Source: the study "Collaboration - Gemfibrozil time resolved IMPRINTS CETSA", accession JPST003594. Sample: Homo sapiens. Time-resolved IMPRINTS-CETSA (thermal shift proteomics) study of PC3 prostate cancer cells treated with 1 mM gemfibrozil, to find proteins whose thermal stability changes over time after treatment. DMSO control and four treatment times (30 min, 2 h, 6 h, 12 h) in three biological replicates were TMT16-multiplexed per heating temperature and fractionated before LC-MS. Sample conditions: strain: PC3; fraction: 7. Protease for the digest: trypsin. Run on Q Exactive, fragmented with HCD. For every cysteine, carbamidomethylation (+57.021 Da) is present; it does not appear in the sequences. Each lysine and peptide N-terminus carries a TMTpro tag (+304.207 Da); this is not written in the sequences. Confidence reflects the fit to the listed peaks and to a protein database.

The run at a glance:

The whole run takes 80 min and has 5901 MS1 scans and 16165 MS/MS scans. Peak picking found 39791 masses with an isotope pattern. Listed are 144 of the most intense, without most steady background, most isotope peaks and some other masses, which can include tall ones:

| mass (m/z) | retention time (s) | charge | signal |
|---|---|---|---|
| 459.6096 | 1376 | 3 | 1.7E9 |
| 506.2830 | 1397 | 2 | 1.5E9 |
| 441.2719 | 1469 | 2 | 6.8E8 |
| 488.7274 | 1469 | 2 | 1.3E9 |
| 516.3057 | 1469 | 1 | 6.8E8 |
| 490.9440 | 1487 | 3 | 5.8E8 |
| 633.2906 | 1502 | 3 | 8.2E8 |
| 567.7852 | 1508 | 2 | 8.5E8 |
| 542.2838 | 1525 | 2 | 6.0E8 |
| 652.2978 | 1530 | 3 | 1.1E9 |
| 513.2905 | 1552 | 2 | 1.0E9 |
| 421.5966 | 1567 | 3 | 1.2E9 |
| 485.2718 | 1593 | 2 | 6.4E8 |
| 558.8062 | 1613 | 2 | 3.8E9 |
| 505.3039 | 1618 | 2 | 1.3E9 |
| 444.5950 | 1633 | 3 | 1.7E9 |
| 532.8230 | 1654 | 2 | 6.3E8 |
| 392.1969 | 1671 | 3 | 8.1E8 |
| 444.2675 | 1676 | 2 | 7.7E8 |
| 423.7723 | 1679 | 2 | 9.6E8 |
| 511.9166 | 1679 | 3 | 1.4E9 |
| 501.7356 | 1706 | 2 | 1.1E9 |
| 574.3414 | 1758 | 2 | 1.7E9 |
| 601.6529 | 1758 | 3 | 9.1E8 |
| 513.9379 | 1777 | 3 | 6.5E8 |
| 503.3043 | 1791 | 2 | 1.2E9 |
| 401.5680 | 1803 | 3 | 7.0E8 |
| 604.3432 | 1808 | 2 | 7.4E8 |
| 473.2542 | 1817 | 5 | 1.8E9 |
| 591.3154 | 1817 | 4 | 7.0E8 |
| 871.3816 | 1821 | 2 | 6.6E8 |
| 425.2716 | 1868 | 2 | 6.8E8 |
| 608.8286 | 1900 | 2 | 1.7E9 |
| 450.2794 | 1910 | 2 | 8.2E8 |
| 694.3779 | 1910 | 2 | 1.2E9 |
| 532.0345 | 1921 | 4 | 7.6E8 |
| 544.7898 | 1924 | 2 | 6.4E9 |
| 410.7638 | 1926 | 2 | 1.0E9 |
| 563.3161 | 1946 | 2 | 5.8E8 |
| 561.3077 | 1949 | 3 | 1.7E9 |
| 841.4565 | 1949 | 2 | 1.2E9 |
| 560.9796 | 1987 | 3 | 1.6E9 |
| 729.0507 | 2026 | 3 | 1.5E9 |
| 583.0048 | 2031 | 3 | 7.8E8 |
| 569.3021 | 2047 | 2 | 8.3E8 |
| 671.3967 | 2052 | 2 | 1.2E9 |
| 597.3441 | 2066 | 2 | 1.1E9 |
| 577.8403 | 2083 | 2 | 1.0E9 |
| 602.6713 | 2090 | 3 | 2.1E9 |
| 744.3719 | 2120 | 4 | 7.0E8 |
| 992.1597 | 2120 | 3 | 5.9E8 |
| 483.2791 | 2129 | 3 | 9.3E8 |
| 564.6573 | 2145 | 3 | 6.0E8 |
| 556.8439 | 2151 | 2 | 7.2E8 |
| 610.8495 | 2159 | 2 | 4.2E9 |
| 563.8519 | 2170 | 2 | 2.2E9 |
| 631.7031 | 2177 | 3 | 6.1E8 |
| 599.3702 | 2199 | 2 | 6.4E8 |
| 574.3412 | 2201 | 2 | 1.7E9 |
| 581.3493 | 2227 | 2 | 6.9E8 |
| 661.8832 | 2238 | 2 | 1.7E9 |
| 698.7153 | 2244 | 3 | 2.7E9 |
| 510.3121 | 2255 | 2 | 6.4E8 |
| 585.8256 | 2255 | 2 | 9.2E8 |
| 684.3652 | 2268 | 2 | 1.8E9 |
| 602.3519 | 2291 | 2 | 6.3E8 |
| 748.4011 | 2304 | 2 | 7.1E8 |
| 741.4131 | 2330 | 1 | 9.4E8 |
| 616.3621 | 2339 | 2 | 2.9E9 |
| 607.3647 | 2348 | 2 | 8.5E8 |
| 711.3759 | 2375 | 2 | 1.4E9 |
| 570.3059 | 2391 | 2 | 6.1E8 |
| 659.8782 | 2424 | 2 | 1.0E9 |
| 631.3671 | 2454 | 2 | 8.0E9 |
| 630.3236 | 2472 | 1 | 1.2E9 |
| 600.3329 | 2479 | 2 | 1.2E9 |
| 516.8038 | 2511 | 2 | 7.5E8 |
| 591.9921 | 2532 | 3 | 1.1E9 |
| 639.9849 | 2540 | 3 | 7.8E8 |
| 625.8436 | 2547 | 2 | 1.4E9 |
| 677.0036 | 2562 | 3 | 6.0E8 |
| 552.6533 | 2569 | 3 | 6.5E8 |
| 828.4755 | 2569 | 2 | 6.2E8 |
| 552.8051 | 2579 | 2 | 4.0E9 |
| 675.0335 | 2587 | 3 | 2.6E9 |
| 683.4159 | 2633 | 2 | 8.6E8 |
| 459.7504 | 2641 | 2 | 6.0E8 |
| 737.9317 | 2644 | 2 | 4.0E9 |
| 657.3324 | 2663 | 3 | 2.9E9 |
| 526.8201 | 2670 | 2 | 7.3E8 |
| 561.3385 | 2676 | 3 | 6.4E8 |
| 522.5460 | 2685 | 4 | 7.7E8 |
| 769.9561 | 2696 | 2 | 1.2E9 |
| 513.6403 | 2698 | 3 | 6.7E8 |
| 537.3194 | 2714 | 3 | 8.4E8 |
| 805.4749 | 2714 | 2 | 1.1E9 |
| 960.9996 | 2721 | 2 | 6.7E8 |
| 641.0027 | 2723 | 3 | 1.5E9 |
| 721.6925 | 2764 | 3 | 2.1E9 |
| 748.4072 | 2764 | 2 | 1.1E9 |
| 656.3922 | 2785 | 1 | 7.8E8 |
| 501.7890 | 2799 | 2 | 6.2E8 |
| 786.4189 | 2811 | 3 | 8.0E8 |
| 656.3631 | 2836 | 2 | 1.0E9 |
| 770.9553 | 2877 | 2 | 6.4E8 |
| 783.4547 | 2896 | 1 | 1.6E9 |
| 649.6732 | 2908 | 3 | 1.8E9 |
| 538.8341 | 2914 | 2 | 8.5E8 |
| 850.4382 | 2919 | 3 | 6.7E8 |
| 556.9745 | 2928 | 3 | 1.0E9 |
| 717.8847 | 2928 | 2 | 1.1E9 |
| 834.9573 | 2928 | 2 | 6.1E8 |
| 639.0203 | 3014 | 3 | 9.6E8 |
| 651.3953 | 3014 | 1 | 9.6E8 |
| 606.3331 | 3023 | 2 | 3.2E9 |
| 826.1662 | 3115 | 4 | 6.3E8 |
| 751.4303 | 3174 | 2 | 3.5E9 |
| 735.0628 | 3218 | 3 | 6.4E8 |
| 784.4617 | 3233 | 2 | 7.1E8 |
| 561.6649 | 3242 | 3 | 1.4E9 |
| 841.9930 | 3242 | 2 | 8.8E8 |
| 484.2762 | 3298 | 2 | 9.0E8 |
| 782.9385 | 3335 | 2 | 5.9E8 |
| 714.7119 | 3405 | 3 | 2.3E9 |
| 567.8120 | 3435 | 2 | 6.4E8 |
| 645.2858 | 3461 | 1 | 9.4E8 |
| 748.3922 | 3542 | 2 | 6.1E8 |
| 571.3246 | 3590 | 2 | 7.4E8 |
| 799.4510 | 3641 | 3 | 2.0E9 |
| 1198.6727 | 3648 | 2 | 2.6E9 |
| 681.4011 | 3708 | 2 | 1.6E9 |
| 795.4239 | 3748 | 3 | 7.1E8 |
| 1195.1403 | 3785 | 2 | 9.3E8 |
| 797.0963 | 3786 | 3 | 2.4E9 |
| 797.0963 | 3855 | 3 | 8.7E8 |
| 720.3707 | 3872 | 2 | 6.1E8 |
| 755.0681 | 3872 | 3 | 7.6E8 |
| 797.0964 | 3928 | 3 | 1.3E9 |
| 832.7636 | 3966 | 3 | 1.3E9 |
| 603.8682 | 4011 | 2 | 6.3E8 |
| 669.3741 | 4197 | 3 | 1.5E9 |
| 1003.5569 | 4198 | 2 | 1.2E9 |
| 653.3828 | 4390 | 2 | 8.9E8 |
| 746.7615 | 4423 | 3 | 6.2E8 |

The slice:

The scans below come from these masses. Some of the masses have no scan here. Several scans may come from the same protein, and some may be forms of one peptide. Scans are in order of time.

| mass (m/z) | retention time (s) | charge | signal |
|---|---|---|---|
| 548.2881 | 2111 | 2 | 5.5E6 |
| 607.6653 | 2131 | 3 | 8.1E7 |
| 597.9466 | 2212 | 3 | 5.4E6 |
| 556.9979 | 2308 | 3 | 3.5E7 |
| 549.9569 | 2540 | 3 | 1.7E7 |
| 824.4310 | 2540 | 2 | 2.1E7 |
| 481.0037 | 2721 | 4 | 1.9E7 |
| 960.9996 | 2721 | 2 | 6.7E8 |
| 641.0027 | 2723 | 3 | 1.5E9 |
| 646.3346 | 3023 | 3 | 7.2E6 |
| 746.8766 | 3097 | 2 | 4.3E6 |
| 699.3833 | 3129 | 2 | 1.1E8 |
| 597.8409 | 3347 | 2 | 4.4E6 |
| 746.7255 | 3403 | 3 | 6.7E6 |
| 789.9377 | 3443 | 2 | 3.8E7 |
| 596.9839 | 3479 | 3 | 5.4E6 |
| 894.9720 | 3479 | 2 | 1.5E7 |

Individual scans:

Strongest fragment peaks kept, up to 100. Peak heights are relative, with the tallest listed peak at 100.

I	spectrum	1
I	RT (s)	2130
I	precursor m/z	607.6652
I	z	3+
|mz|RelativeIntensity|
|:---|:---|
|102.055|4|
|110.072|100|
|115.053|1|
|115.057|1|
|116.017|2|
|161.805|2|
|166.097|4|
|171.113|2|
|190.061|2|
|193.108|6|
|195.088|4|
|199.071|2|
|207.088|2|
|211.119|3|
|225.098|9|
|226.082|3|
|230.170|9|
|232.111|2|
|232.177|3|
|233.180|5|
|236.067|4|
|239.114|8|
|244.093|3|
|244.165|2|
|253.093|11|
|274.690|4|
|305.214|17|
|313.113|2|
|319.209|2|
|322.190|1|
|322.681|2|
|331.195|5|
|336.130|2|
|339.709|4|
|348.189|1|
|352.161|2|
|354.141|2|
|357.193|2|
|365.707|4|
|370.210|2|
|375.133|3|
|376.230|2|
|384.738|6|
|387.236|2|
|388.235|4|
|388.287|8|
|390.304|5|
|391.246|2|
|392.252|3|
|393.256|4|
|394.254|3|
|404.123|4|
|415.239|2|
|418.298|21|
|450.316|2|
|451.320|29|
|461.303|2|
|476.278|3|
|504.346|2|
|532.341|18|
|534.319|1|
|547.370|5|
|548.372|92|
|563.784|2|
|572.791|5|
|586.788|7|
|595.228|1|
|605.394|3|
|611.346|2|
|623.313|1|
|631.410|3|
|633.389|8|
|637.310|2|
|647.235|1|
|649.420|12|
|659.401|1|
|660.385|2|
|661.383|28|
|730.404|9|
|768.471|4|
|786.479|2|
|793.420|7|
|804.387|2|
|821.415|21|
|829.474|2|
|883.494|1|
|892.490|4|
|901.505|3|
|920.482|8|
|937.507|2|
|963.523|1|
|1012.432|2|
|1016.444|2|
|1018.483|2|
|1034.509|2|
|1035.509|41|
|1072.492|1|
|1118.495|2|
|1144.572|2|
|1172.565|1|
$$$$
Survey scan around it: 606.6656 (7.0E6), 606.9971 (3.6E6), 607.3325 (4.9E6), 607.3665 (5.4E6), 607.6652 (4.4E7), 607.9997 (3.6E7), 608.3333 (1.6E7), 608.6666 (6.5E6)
Interpreted peaks:
m/z 110.072: imm. H
m/z 548.372: y2
m/z 1035.509: b6
m/z 451.320: y1
m/z 661.383: b3
m/z 821.415: b4
m/z 418.298: b1
m/z 532.341: b2
m/z 305.214: intact tag
m/z 649.420: y3
m/z 253.093: int. DH
m/z 225.098: int. DH-CO
m/z 633.389: a3
m/z 239.114: int. HT
m/z 920.482: b5
m/z 793.420: a4
m/z 586.788: b7(2+)
m/z 384.738: y4-H2O(2+)
m/z 390.304: a1
m/z 102.055: imm. E
m/z 892.490: a5
m/z 274.690: y2(2+)
m/z 768.471: y4-H2O
m/z 404.123: int. NEC
m/z 211.119: int. HT-CO
m/z 375.133: int. CVD
m/z 901.505: y5
m/z 631.410: y3-H2O
m/z 244.093: int. NE
m/z 226.082: int. NE-H2O
m/z 1018.483: b6-NH3
m/z 336.130: int. DHT-H2O
m/z 804.387: b4-NH3
m/z 354.141: int. DHT
m/z 504.346: a2
m/z 1144.572: a7
m/z 352.161: int. VDH
m/z 786.479: y4
m/z 637.310: b8(2+)
m/z 1172.565: b7
m/z 883.494: y5-H2O
Interpretation: LNECVDHTPK (prob. 0.99)

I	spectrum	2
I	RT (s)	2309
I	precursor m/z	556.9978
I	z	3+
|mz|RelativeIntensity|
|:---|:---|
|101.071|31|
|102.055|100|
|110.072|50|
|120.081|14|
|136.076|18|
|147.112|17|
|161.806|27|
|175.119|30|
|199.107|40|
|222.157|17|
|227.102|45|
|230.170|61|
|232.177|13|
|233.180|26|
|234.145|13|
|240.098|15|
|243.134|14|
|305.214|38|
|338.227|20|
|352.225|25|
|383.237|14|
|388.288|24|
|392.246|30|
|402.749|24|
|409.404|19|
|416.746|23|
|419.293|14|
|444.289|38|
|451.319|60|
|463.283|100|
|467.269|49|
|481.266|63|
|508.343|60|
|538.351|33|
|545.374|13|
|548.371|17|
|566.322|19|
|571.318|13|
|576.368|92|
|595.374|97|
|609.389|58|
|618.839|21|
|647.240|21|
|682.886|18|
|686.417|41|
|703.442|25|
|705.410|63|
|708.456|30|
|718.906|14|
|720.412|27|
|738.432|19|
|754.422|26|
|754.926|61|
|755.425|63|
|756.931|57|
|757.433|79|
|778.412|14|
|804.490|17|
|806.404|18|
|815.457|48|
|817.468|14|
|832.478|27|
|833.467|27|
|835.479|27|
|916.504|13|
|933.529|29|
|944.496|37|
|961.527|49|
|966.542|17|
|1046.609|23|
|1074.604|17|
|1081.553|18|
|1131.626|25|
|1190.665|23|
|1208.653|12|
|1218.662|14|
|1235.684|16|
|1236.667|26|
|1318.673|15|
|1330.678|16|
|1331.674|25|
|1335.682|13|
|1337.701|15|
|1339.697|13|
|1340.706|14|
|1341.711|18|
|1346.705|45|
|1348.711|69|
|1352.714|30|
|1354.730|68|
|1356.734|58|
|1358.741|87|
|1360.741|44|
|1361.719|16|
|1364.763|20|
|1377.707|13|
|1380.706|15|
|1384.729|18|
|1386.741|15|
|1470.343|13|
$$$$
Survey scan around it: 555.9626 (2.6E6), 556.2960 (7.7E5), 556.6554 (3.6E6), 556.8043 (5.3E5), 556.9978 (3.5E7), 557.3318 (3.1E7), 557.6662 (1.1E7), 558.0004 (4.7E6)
Interpreted peaks:
m/z 102.055: imm. E
m/z 595.374: y3
m/z 481.266: b5(2+)
m/z 451.319: y1
m/z 961.527: b5
m/z 815.457: b4-NH3
m/z 686.417: b3-NH3
m/z 305.214: intact tag
m/z 944.496: b5-NH3
m/z 538.351: y2
m/z 708.456: y4
m/z 933.529: a5
m/z 832.478: b4
m/z 352.225: b3(2+)
m/z 703.442: b3
m/z 1131.626: b7
m/z 1190.665: y8-H2O
m/z 1046.609: a6
m/z 416.746: b4(2+)
m/z 566.322: b7(2+)
m/z 804.490: a4
m/z 1074.604: b6
m/z 966.542: y6
m/z 1218.662: b8
Interpretation: RIEEELGSK (prob. 0.99)

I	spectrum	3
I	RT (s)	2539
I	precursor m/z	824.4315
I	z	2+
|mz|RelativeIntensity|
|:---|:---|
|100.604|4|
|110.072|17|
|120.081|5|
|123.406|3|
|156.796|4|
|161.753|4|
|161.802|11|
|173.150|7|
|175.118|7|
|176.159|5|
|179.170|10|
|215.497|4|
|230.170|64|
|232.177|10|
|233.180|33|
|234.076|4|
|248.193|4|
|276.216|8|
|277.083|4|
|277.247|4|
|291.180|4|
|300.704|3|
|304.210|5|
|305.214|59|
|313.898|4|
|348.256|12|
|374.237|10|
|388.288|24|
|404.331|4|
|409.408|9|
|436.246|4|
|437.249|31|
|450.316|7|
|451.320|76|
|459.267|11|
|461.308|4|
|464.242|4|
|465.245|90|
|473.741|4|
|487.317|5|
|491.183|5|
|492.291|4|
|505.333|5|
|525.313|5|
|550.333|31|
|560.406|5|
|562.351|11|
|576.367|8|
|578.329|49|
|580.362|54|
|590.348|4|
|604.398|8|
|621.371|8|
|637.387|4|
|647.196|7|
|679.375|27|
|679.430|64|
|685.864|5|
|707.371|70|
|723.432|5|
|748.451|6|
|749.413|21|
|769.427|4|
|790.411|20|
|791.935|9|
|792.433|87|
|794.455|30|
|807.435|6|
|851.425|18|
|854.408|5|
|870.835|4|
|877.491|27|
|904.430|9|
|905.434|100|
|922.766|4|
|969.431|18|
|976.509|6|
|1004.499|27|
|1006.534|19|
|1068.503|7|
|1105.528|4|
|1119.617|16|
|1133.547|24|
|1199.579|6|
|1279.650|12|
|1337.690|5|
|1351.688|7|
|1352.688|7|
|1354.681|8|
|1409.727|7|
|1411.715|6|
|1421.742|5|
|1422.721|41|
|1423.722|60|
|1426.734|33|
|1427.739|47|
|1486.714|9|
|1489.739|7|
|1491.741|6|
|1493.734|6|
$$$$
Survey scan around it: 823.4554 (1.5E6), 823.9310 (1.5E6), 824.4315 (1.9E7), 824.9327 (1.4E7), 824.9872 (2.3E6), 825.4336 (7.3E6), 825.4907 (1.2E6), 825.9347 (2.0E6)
Interpreted peaks:
m/z 905.434: b5-CH4SO
m/z 465.245: b1
m/z 792.433: parent-CH4SO(2+)
m/z 451.320: y1
m/z 707.371: b3
m/z 679.430: y3
m/z 305.214: intact tag
m/z 580.362: y2
m/z 578.329: b2
m/z 550.333: a2
m/z 437.249: a1
m/z 794.455: y4
m/z 1004.499: b6-CH4SO
m/z 679.375: a3
m/z 877.491: y5-CH4SO
m/z 1133.547: b7-CH4SO
m/z 790.411: b4-CH4SO
m/z 1006.534: y6-CH4SO
m/z 969.431: b5
m/z 1119.617: y7-CH4SO
m/z 562.351: y2-H2O
m/z 1068.503: b6
m/z 491.183: int. EM(ox)DV
m/z 854.408: b4
Interpretation: CLEM(ox)DVEK (prob. 0.99)

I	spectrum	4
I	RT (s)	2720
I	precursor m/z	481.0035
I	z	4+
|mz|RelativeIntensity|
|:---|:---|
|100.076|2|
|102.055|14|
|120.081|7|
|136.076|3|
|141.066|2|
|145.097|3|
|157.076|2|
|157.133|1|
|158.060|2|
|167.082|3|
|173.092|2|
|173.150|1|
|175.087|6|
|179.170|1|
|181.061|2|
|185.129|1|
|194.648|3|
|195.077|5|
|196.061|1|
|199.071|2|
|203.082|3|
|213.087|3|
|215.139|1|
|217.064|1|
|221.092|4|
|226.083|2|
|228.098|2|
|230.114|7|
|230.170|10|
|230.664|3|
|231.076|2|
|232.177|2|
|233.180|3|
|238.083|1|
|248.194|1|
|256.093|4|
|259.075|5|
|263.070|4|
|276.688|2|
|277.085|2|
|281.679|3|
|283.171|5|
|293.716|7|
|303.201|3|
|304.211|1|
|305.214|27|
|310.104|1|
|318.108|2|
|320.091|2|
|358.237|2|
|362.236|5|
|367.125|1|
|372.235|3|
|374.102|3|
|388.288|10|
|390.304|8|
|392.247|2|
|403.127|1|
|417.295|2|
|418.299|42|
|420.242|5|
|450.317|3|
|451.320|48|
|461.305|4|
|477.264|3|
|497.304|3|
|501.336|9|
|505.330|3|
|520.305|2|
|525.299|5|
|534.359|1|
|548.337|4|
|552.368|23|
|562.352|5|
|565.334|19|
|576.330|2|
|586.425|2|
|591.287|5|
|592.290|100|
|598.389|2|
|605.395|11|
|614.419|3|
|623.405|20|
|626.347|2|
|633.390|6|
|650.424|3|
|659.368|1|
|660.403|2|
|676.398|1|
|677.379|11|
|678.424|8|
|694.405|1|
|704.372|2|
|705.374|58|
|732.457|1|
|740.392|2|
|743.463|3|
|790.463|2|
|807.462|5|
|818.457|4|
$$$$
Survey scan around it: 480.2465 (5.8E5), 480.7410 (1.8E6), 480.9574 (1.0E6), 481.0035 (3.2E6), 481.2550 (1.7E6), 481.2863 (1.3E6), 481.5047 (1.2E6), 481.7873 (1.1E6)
Interpreted peaks:
m/z 451.320: y1
m/z 418.299: b1
m/z 305.214: intact tag
m/z 565.334: b2
m/z 102.055: imm. E
m/z 677.379: y3-NH3
m/z 501.336: b2-CH4SO
m/z 390.304: a1
m/z 678.424: b3
m/z 807.462: b4
m/z 548.337: y2-NH3
m/z 743.463: b4-CH4SO
m/z 650.424: a3
m/z 614.419: b3-CH4SO
m/z 660.403: b3-H2O
m/z 320.091: int. M(ox)DG
m/z 694.405: y3
m/z 676.398: y3-H2O
Interpretation: LM(ox)IEM(ox)DGTENK (prob. 0.98)
Likely also present: DGDLIATK, 3+, precursor 480.96. Ions: b2 477.264, y2 552.368, b3 592.290, y3 623.405, b4 705.374, b5 818.457

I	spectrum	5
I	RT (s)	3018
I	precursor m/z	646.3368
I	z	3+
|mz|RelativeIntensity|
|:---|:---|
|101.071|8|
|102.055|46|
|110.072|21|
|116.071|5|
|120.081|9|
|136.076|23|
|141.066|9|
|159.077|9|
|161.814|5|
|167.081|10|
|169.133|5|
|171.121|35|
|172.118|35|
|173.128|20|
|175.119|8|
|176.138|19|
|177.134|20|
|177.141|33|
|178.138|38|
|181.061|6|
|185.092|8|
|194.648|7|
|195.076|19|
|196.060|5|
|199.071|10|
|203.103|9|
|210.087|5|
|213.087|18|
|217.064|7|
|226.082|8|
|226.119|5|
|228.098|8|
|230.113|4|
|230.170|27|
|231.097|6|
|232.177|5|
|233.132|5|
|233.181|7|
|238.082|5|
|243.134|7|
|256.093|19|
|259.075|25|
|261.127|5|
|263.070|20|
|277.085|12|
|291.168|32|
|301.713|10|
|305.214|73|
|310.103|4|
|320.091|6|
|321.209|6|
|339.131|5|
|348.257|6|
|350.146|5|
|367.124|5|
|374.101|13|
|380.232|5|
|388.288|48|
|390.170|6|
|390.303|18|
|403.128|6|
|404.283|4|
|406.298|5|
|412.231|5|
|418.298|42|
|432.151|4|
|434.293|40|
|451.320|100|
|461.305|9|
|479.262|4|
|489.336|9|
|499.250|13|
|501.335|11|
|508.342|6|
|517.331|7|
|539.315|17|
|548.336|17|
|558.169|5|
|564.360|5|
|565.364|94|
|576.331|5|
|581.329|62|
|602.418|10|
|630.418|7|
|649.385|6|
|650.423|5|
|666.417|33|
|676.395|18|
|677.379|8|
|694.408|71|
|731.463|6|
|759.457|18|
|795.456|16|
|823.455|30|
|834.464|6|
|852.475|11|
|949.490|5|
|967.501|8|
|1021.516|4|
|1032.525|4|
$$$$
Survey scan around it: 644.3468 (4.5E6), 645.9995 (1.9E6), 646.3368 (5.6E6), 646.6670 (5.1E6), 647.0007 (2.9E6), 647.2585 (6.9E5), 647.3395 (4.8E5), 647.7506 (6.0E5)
Compared with scan 4, the neutral mass is about 16.00 Da heavier. Recurring here: that scan's b1 and y1. Shifted by that mass: that scan's b2 to 581.329, b4 to 823.455.
Interpreted peaks:
m/z 451.320: y1
m/z 565.364: y2
m/z 305.214: intact tag
m/z 694.408: b3
m/z 581.329: b2
m/z 102.055: imm. E
m/z 418.298: b1
m/z 434.293: y1-NH3
m/z 666.417: a3
m/z 823.455: b4
m/z 390.303: a1
m/z 676.395: y3-H2O
m/z 548.336: y2-NH3
m/z 795.456: y4
m/z 852.475: y5
m/z 967.501: y6
m/z 677.379: y3-NH3
m/z 320.091: int. M(ox)DG
m/z 834.464: y5-H2O
m/z 390.170: int. IEM(ox)
m/z 949.490: y6-H2O
m/z 1021.516: b6-CH4SO
Interpretation: LM(diox)IEM(ox)DGTENK (prob. 0.90)

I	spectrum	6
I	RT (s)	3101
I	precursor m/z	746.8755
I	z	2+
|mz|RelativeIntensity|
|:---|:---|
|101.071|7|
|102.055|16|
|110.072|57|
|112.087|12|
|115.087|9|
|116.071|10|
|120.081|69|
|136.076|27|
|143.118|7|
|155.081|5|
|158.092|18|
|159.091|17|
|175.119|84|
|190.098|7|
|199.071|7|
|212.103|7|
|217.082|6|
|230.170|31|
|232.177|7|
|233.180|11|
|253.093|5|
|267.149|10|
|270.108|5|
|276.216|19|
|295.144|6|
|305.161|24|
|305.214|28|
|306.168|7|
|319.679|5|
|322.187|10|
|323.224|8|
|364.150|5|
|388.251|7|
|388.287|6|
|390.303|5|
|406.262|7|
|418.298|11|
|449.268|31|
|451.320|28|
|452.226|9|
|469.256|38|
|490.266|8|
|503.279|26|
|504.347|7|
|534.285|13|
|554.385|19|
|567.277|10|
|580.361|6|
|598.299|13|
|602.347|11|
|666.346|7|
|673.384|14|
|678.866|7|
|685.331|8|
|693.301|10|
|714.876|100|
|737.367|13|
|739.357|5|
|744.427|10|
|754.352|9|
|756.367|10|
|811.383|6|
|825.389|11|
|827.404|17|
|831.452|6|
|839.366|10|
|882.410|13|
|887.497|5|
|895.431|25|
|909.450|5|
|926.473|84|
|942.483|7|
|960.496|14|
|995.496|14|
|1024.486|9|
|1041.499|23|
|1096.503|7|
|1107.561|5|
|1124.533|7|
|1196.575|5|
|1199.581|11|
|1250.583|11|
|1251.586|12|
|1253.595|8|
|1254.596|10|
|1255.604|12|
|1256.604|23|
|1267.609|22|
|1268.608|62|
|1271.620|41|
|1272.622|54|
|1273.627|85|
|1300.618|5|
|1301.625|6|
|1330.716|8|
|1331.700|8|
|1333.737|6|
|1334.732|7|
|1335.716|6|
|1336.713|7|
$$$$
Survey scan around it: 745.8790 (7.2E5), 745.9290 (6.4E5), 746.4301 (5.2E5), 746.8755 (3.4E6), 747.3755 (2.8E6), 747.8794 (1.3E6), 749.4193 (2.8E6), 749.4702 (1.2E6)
Interpreted peaks:
m/z 714.876: parent-CH4SO(2+)
m/z 175.119: y1
m/z 926.473: y8
m/z 120.081: imm. F
m/z 469.256: y3
m/z 305.214: intact tag
m/z 503.279: b2-CH4SO
m/z 305.161: y2-NH3
m/z 1041.499: y9
m/z 158.092: y1-NH3
m/z 827.404: y7
m/z 102.055: imm. E
m/z 673.384: b4-CH4SO
m/z 960.496: b7-CH4SO
m/z 598.299: y4
m/z 112.087: imm. R-NH3
m/z 602.347: b3-CH4SO
m/z 322.187: y2
m/z 567.277: b2
m/z 756.367: y6
m/z 452.226: y3-NH3
m/z 1024.486: b7
m/z 685.331: y5
m/z 666.346: b3
m/z 1301.625: b9-H2O iso1
m/z 831.452: b6-CH4SO
m/z 1107.561: b8-CH4SO
m/z 909.450: y8-NH3
m/z 364.150: int. SEF
m/z 1300.618: b9-H2O
Interpretation: M(ox)DVAASEFFR (prob. 0.99)

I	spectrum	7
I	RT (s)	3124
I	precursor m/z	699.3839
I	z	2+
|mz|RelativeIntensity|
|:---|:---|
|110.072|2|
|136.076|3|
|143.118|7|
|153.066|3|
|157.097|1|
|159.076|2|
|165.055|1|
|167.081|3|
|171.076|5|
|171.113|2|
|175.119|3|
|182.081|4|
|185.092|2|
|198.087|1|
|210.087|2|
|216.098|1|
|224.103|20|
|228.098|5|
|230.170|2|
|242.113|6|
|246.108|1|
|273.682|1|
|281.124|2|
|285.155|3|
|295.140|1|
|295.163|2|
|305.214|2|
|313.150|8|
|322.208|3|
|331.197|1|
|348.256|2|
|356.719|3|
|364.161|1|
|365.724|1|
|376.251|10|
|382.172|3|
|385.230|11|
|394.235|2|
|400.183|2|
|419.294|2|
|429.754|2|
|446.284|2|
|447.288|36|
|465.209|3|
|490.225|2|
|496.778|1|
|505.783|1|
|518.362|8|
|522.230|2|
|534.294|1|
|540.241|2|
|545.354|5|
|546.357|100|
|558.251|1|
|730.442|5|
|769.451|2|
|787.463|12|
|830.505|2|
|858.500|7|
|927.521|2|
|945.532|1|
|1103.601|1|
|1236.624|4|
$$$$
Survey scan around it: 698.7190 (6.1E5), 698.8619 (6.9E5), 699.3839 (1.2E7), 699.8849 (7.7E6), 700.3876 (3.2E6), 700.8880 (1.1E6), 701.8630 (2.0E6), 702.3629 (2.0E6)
Interpreted peaks:
m/z 546.357: b3
m/z 447.288: b2
m/z 224.103: int. PSG-H2O
m/z 787.463: b6
m/z 376.251: b1
m/z 518.362: a3
m/z 313.150: int. PSGA
m/z 858.500: b7
m/z 143.118: int. AV-CO
m/z 242.113: int. PSG
m/z 228.098: int. STG-H2O
m/z 730.442: b5
m/z 182.081: y1
m/z 167.081: int. PS-H2O
m/z 136.076: imm. Y
m/z 185.092: int. PS
m/z 159.076: int. AS
m/z 305.214: intact tag
m/z 419.294: a2
m/z 400.183: int. PSGAS
m/z 830.505: a7
m/z 348.256: a1
m/z 769.451: b6-H2O
m/z 295.163: y2
m/z 171.113: int. AV
m/z 927.521: b8-H2O
m/z 1103.601: b10
m/z 945.532: b8
m/z 246.108: int. STG
m/z 198.087: int. SGA-H2O
m/z 216.098: int. SGA
m/z 157.097: int. PS-CO
Interpretation: AAVPSGASTGIY (prob. 0.99)

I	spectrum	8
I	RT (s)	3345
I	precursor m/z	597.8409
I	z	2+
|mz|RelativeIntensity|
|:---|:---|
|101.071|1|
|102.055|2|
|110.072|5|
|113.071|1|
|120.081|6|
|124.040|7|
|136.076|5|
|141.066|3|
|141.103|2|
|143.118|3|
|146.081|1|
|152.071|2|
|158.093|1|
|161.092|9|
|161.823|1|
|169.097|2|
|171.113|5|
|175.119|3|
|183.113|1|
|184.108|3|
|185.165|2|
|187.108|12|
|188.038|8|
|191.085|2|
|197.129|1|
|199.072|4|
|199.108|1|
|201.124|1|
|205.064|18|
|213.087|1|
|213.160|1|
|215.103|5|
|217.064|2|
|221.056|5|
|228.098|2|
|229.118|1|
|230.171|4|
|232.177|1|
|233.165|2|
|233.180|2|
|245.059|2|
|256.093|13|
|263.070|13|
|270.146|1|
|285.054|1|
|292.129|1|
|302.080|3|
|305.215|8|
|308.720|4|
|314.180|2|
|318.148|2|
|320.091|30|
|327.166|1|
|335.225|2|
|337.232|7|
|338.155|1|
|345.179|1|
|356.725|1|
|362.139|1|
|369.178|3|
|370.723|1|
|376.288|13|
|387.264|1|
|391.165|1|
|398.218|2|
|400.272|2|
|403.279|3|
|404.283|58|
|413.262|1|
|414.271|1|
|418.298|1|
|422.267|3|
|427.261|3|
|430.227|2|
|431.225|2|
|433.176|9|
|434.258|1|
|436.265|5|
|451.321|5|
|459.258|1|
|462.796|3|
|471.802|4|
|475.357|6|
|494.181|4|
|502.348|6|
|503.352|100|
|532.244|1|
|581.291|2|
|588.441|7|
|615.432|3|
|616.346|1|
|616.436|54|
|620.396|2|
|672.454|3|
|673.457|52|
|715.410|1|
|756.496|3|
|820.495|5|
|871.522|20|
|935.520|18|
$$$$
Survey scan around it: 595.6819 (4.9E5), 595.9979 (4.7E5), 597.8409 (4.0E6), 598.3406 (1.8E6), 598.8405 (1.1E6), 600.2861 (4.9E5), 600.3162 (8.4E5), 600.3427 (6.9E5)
Interpreted peaks:
m/z 503.352: b2
m/z 404.283: b1
m/z 616.436: b3
m/z 673.457: b4
m/z 320.091: int. GM(ox)D
m/z 871.522: b6-CH4SO
m/z 935.520: b6
m/z 205.064: int. GM(ox)
m/z 263.070: int. M(ox)D
m/z 376.288: a1
m/z 187.108: int. DV-CO
m/z 161.092: y2
m/z 433.176: int. IGM(ox)D
m/z 305.215: intact tag
m/z 588.441: a3
m/z 475.357: a2
m/z 171.113: int. IG
m/z 215.103: int. DV
m/z 820.495: b5
m/z 756.496: b5-CH4SO
m/z 143.118: int. IG-CO
m/z 318.148: int. IGM(ox)
m/z 185.165: int. VI-CO
m/z 362.139: int. M(ox)DV
m/z 213.160: int. VI
Interpretation: VVIGM(ox)DVAA (prob. 0.99)

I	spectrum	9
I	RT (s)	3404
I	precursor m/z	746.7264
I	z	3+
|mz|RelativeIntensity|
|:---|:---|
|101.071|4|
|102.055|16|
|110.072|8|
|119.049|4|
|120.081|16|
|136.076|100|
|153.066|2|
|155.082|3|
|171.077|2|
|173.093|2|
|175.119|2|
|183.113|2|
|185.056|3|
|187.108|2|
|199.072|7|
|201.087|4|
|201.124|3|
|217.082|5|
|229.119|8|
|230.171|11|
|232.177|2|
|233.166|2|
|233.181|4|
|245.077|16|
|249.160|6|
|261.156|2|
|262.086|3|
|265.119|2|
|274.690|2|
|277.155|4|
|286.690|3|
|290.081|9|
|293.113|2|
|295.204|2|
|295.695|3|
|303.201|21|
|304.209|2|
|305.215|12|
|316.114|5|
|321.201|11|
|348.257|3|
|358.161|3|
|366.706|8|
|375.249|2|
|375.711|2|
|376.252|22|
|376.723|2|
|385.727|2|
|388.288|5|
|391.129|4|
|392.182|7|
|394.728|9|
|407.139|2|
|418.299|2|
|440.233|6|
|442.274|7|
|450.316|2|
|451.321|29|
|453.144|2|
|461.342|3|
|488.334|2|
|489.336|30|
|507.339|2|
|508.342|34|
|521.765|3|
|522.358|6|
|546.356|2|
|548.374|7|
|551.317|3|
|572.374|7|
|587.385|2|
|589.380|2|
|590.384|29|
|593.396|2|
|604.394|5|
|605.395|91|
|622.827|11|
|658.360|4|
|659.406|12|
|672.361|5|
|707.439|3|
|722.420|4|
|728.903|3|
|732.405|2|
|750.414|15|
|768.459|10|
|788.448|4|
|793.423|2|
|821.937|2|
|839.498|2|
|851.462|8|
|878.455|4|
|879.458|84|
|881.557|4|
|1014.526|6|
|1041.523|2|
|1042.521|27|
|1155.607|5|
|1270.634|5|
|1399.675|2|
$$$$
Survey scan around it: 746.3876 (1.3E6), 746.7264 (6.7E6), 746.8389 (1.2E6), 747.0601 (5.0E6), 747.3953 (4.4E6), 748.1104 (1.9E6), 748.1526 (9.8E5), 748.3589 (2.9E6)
Interpreted peaks:
m/z 136.076: imm. Y
m/z 605.395: y3
m/z 879.458: b5
m/z 508.342: y2
m/z 489.336: b2
m/z 451.321: y1
m/z 590.384: b3
m/z 1042.521: b6
m/z 376.252: b1
m/z 303.201: y3(2+)
m/z 102.055: imm. E
m/z 245.077: int. DE
m/z 750.414: b4
m/z 305.215: intact tag
m/z 768.459: y4
m/z 290.081: int. CE
m/z 229.119: int. LD
m/z 851.462: a5
m/z 392.182: int. YLD
m/z 572.374: b3-H2O
m/z 1014.526: a6
m/z 249.160: int. YL-CO
m/z 316.114: int. DEA
m/z 1270.634: b8
m/z 1155.607: b7
m/z 217.082: int. DE-CO
m/z 391.129: int. TCE
m/z 722.420: a4
m/z 277.155: int. YL
m/z 201.087: int. EA
m/z 348.257: a1
m/z 201.124: int. LD-CO
m/z 358.161: int. LDE
m/z 155.082: int. PG
m/z 461.342: a2
m/z 262.086: int. TC
m/z 453.144: int. CEY
m/z 732.405: b4-H2O
m/z 265.119: int. EY-CO
m/z 839.498: y5
m/z 173.093: int. EA-CO
m/z 293.113: int. EY
m/z 1399.675: b9
m/z 587.385: y3-H2O
Interpretation: AITCEYLDEAYPGK (prob. 0.99)

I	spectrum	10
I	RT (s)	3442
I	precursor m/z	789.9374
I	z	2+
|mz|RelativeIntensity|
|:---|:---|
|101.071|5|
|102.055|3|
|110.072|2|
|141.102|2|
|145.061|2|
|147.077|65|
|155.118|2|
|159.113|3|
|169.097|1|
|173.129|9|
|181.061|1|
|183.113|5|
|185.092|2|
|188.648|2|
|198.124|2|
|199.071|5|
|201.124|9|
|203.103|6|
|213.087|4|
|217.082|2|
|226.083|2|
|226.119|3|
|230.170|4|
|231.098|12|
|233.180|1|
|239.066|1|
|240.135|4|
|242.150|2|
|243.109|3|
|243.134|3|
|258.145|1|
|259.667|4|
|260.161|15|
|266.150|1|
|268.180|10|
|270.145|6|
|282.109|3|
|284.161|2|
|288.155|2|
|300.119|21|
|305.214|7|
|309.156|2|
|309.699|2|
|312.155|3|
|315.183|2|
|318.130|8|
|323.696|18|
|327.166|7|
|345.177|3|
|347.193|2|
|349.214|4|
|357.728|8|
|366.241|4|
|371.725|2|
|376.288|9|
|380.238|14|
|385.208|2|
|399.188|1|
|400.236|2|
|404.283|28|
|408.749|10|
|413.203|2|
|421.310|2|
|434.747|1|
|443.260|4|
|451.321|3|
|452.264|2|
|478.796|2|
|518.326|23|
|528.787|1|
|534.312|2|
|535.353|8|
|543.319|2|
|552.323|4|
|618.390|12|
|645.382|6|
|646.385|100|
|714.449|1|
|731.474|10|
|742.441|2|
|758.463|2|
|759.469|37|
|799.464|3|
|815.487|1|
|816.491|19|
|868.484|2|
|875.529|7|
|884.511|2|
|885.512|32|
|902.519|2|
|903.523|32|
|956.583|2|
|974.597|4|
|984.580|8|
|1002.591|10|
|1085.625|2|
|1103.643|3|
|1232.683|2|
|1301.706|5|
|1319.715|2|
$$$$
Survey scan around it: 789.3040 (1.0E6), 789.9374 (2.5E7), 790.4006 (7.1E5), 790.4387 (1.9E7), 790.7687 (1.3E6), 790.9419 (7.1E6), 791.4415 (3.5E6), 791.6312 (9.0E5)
Interpreted peaks:
m/z 646.385: b3
m/z 147.077: y1
m/z 759.469: b4
m/z 903.523: b6
m/z 885.512: b6-H2O
m/z 404.283: b1
m/z 518.326: b2
m/z 300.119: int. TES-H2O
m/z 816.491: b5
m/z 260.161: y2
m/z 231.098: int. TE
m/z 618.390: a3
m/z 1002.591: b7
m/z 731.474: a4
m/z 173.129: int. VT-CO
m/z 376.288: a1
m/z 201.124: int. VT
m/z 984.580: b7-H2O
m/z 318.130: int. TES
m/z 875.529: a6
m/z 305.214: intact tag
m/z 203.103: int. TE-CO
m/z 270.145: int. SVT-H2O
m/z 183.113: int. VT-H2O
m/z 1301.706: b10-H2O
m/z 199.071: int. ES-H2O
m/z 101.071: imm. Q
m/z 240.135: int. IGS-H2O
m/z 974.597: a7
m/z 213.087: int. TE-H2O
m/z 345.177: int. GSVT
m/z 243.134: y2-NH3
m/z 102.055: imm. E
m/z 1103.643: b8
m/z 243.109: int. NQ
m/z 799.464: b5-NH3
m/z 742.441: b4-NH3
m/z 242.150: y2-H2O
m/z 145.061: int. GS
m/z 1232.683: b9
m/z 217.082: int. ES
m/z 347.193: y3
m/z 1319.715: b10
m/z 288.155: int. SVT
m/z 1085.625: b8-H2O
m/z 258.145: int. IGS
Interpretation: VNQIGSVTESLQ (prob. 0.50); VNQIGSVTESIQ (prob. 0.50)
These differ only by I and L, which have the same mass.

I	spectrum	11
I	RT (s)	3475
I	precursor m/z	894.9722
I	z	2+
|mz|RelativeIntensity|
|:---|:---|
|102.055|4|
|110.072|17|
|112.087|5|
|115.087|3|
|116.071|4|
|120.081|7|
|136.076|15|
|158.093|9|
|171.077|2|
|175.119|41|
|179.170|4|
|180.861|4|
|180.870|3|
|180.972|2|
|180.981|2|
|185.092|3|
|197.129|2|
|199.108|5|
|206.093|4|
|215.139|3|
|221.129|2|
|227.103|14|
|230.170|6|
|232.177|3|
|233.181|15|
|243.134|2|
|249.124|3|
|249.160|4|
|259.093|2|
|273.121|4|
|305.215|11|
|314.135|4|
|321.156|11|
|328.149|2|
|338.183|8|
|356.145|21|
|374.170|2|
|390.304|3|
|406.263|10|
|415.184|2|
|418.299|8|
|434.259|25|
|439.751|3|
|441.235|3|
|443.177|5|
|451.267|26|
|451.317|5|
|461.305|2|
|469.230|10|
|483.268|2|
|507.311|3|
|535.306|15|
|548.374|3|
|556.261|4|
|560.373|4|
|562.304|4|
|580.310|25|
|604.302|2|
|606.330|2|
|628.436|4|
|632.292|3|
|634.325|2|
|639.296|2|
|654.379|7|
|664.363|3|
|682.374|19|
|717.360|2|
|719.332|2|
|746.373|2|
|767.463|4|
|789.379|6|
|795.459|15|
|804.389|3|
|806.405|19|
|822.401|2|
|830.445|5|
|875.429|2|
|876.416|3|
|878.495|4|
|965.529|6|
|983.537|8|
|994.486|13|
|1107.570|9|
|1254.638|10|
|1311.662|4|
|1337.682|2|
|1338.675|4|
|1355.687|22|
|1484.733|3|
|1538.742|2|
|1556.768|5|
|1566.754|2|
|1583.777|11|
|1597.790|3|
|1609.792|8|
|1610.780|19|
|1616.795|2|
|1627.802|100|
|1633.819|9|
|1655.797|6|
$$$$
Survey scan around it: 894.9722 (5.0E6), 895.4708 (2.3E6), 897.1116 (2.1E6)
Interpreted peaks:
m/z 175.119: y1
m/z 451.267: y3
m/z 434.259: b1
m/z 580.310: y4
m/z 1355.687: y11
m/z 356.145: int. PEE
m/z 682.374: b3
m/z 806.405: y6
m/z 795.459: b4
m/z 136.076: imm. Y
m/z 535.306: b2
m/z 227.103: int. PE
m/z 994.486: y8
m/z 321.156: y2-NH3
m/z 305.215: intact tag
m/z 469.230: int. PEEL
m/z 406.263: a1
m/z 1254.638: y10
m/z 1107.570: y9
m/z 158.093: y1-NH3
m/z 338.183: y2
m/z 983.537: b6
m/z 120.081: imm. F
m/z 654.379: a3
m/z 789.379: y6-NH3
m/z 965.529: b6-H2O
m/z 112.087: imm. R-NH3
m/z 199.108: int. PE-CO
m/z 443.177: int. SPEE
m/z 878.495: b5-H2O
m/z 562.304: y4-H2O
m/z 102.055: imm. E
m/z 767.463: a4
m/z 1338.675: b9
m/z 314.135: int. SPE
m/z 664.363: b3-H2O
m/z 249.124: int. TF
m/z 185.092: int. SP
m/z 876.416: y7-NH3
m/z 632.292: int. PEELY
m/z 215.139: int. LT
m/z 507.311: a2
m/z 221.129: int. TF-CO
m/z 243.134: int. EL
m/z 197.129: int. LT-H2O
m/z 415.184: int. TSPE
m/z 1337.682: y11-H2O
m/z 875.429: y7-H2O
m/z 259.093: int. EE
Interpretation: ETFLTSPEELYR (prob. 0.99)

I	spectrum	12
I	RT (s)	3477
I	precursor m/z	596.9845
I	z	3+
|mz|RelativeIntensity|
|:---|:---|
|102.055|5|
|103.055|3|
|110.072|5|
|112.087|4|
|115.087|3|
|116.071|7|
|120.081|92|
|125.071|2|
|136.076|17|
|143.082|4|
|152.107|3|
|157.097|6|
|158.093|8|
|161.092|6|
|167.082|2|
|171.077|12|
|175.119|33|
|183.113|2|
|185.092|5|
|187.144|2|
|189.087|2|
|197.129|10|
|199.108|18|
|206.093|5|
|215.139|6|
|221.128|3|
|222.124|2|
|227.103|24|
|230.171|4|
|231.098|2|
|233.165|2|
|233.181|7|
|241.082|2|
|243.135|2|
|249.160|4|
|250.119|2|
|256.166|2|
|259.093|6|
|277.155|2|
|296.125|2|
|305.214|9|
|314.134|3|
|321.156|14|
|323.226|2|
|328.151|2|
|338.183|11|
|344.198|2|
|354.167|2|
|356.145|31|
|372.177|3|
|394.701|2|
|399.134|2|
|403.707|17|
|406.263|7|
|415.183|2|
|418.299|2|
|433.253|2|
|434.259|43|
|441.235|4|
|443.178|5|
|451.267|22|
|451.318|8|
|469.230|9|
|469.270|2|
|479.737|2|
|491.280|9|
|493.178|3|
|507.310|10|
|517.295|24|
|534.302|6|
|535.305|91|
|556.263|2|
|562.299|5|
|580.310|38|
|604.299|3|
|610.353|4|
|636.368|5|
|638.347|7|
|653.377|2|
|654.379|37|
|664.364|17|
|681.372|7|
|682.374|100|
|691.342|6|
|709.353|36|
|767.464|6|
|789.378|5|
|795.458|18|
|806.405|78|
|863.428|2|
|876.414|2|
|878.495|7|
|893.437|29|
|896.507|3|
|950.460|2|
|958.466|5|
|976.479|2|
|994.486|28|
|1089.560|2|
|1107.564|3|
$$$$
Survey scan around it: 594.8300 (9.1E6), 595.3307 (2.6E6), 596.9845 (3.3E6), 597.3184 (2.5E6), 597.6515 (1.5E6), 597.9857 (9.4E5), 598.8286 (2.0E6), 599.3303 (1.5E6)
The same neutral mass as scan 11, in a different charge state and at about the same time. The peaks in common include that scan's b4, y1, y2, y3, y4, y6, y8 and y9.
Interpreted peaks:
m/z 682.374: b3
m/z 120.081: imm. F
m/z 535.305: b2
m/z 806.405: y6
m/z 434.259: b1
m/z 580.310: y4
m/z 654.379: a3
m/z 709.353: y5
m/z 175.119: y1
m/z 356.145: int. PEE
m/z 893.437: y7
m/z 994.486: y8
m/z 517.295: b2-H2O
m/z 227.103: int. PE
m/z 451.267: y3
m/z 795.458: b4
m/z 199.108: int. PE-CO
m/z 403.707: y6(2+)
m/z 136.076: imm. Y
m/z 664.364: b3-H2O
m/z 321.156: y2-NH3
m/z 171.077: int. TS-H2O
m/z 338.183: y2
m/z 507.310: a2
m/z 197.129: int. LT-H2O
m/z 469.230: int. PEEL
m/z 305.214: intact tag
m/z 158.093: y1-NH3
m/z 878.495: b5-H2O
m/z 406.263: a1
m/z 157.097: int. SP-CO
m/z 161.092: int. TS-CO
m/z 767.464: a4
m/z 259.093: int. EE
m/z 691.342: y5-H2O
m/z 215.139: int. LT
m/z 185.092: int. SP
m/z 443.178: int. SPEE
m/z 562.299: y4-H2O
m/z 789.378: y6-NH3
m/z 102.055: imm. E
m/z 249.160: int. LY-CO
m/z 112.087: imm. R-NH3
m/z 372.177: int. EEL
m/z 1107.564: y9
m/z 896.507: b5
m/z 314.134: int. SPE
m/z 296.125: int. SPE-H2O
m/z 243.135: int. EL
m/z 394.701: y6-H2O(2+)
m/z 433.253: y3-H2O
m/z 189.087: int. TS
m/z 277.155: int. LY
m/z 976.479: y8-H2O
m/z 167.082: int. SP-H2O
m/z 241.082: int. EE-H2O
m/z 876.414: y7-NH3
m/z 415.183: int. TSPE
m/z 231.098: int. EE-CO
m/z 1089.560: y9-H2O
m/z 187.144: int. LT-CO
m/z 354.167: int. EEL-H2O
Interpretation: ETFLTSPEELYR (prob. 0.99)

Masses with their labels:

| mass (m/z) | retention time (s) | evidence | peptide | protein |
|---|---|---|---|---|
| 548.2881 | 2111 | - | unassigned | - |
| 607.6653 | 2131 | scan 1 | LNECVDHTPK | GSTO1 |
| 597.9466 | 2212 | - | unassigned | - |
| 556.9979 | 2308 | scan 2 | RIEEELGSK | ENO1 |
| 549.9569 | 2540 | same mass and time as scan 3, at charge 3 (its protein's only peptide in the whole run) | CLEM(ox)DVEK | PAK2 (or a close relative) (rests on one peptide) |
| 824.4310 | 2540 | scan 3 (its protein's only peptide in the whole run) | CLEM(ox)DVEK | PAK2 (or a close relative) (rests on one peptide) |
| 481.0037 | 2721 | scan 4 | LM(ox)IEM(ox)DGTENK | ENO1 |
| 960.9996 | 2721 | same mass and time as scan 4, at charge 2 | LM(ox)IEM(ox)DGTENK | ENO1 |
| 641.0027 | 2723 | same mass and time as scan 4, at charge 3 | LM(ox)IEM(ox)DGTENK | ENO1 |
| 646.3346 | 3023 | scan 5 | LM(diox)IEM(ox)DGTENK | ENO1 |
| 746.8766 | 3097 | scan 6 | M(ox)DVAASEFFR | ENO1 |
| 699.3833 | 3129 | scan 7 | AAVPSGASTGIY | ENO1 (or a close relative) |
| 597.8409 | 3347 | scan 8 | VVIGM(ox)DVAA | ENO1 (or a close relative) |
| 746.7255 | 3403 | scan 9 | AITCEYLDEAYPGK | GSTO1 |
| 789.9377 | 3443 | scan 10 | VNQIGSVTESLQ (I or L uncertain) | ENO1 (or a close relative) |
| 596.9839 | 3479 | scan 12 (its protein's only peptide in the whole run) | ETFLTSPEELYR | AHSA1 (rests on one peptide) |
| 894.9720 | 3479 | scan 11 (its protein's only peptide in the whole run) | ETFLTSPEELYR | AHSA1 (rests on one peptide) |

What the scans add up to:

- Scans 1 and 9: 2 peptides of Glutathione S-transferase omega-1 (GSTO1, P78417). These scans cover residues 87-100 and 189-198 of its 241 residues.
- Scans 2, 4, 5, 6, 7, 8 and 10: 6 peptides of Alpha-enolase (ENO1, P06733). These scans cover residues 33-44, 93-103, 240-253, 344-355 and 412-420 of its 434 residues. 3 of the peptides could also come from a close relative.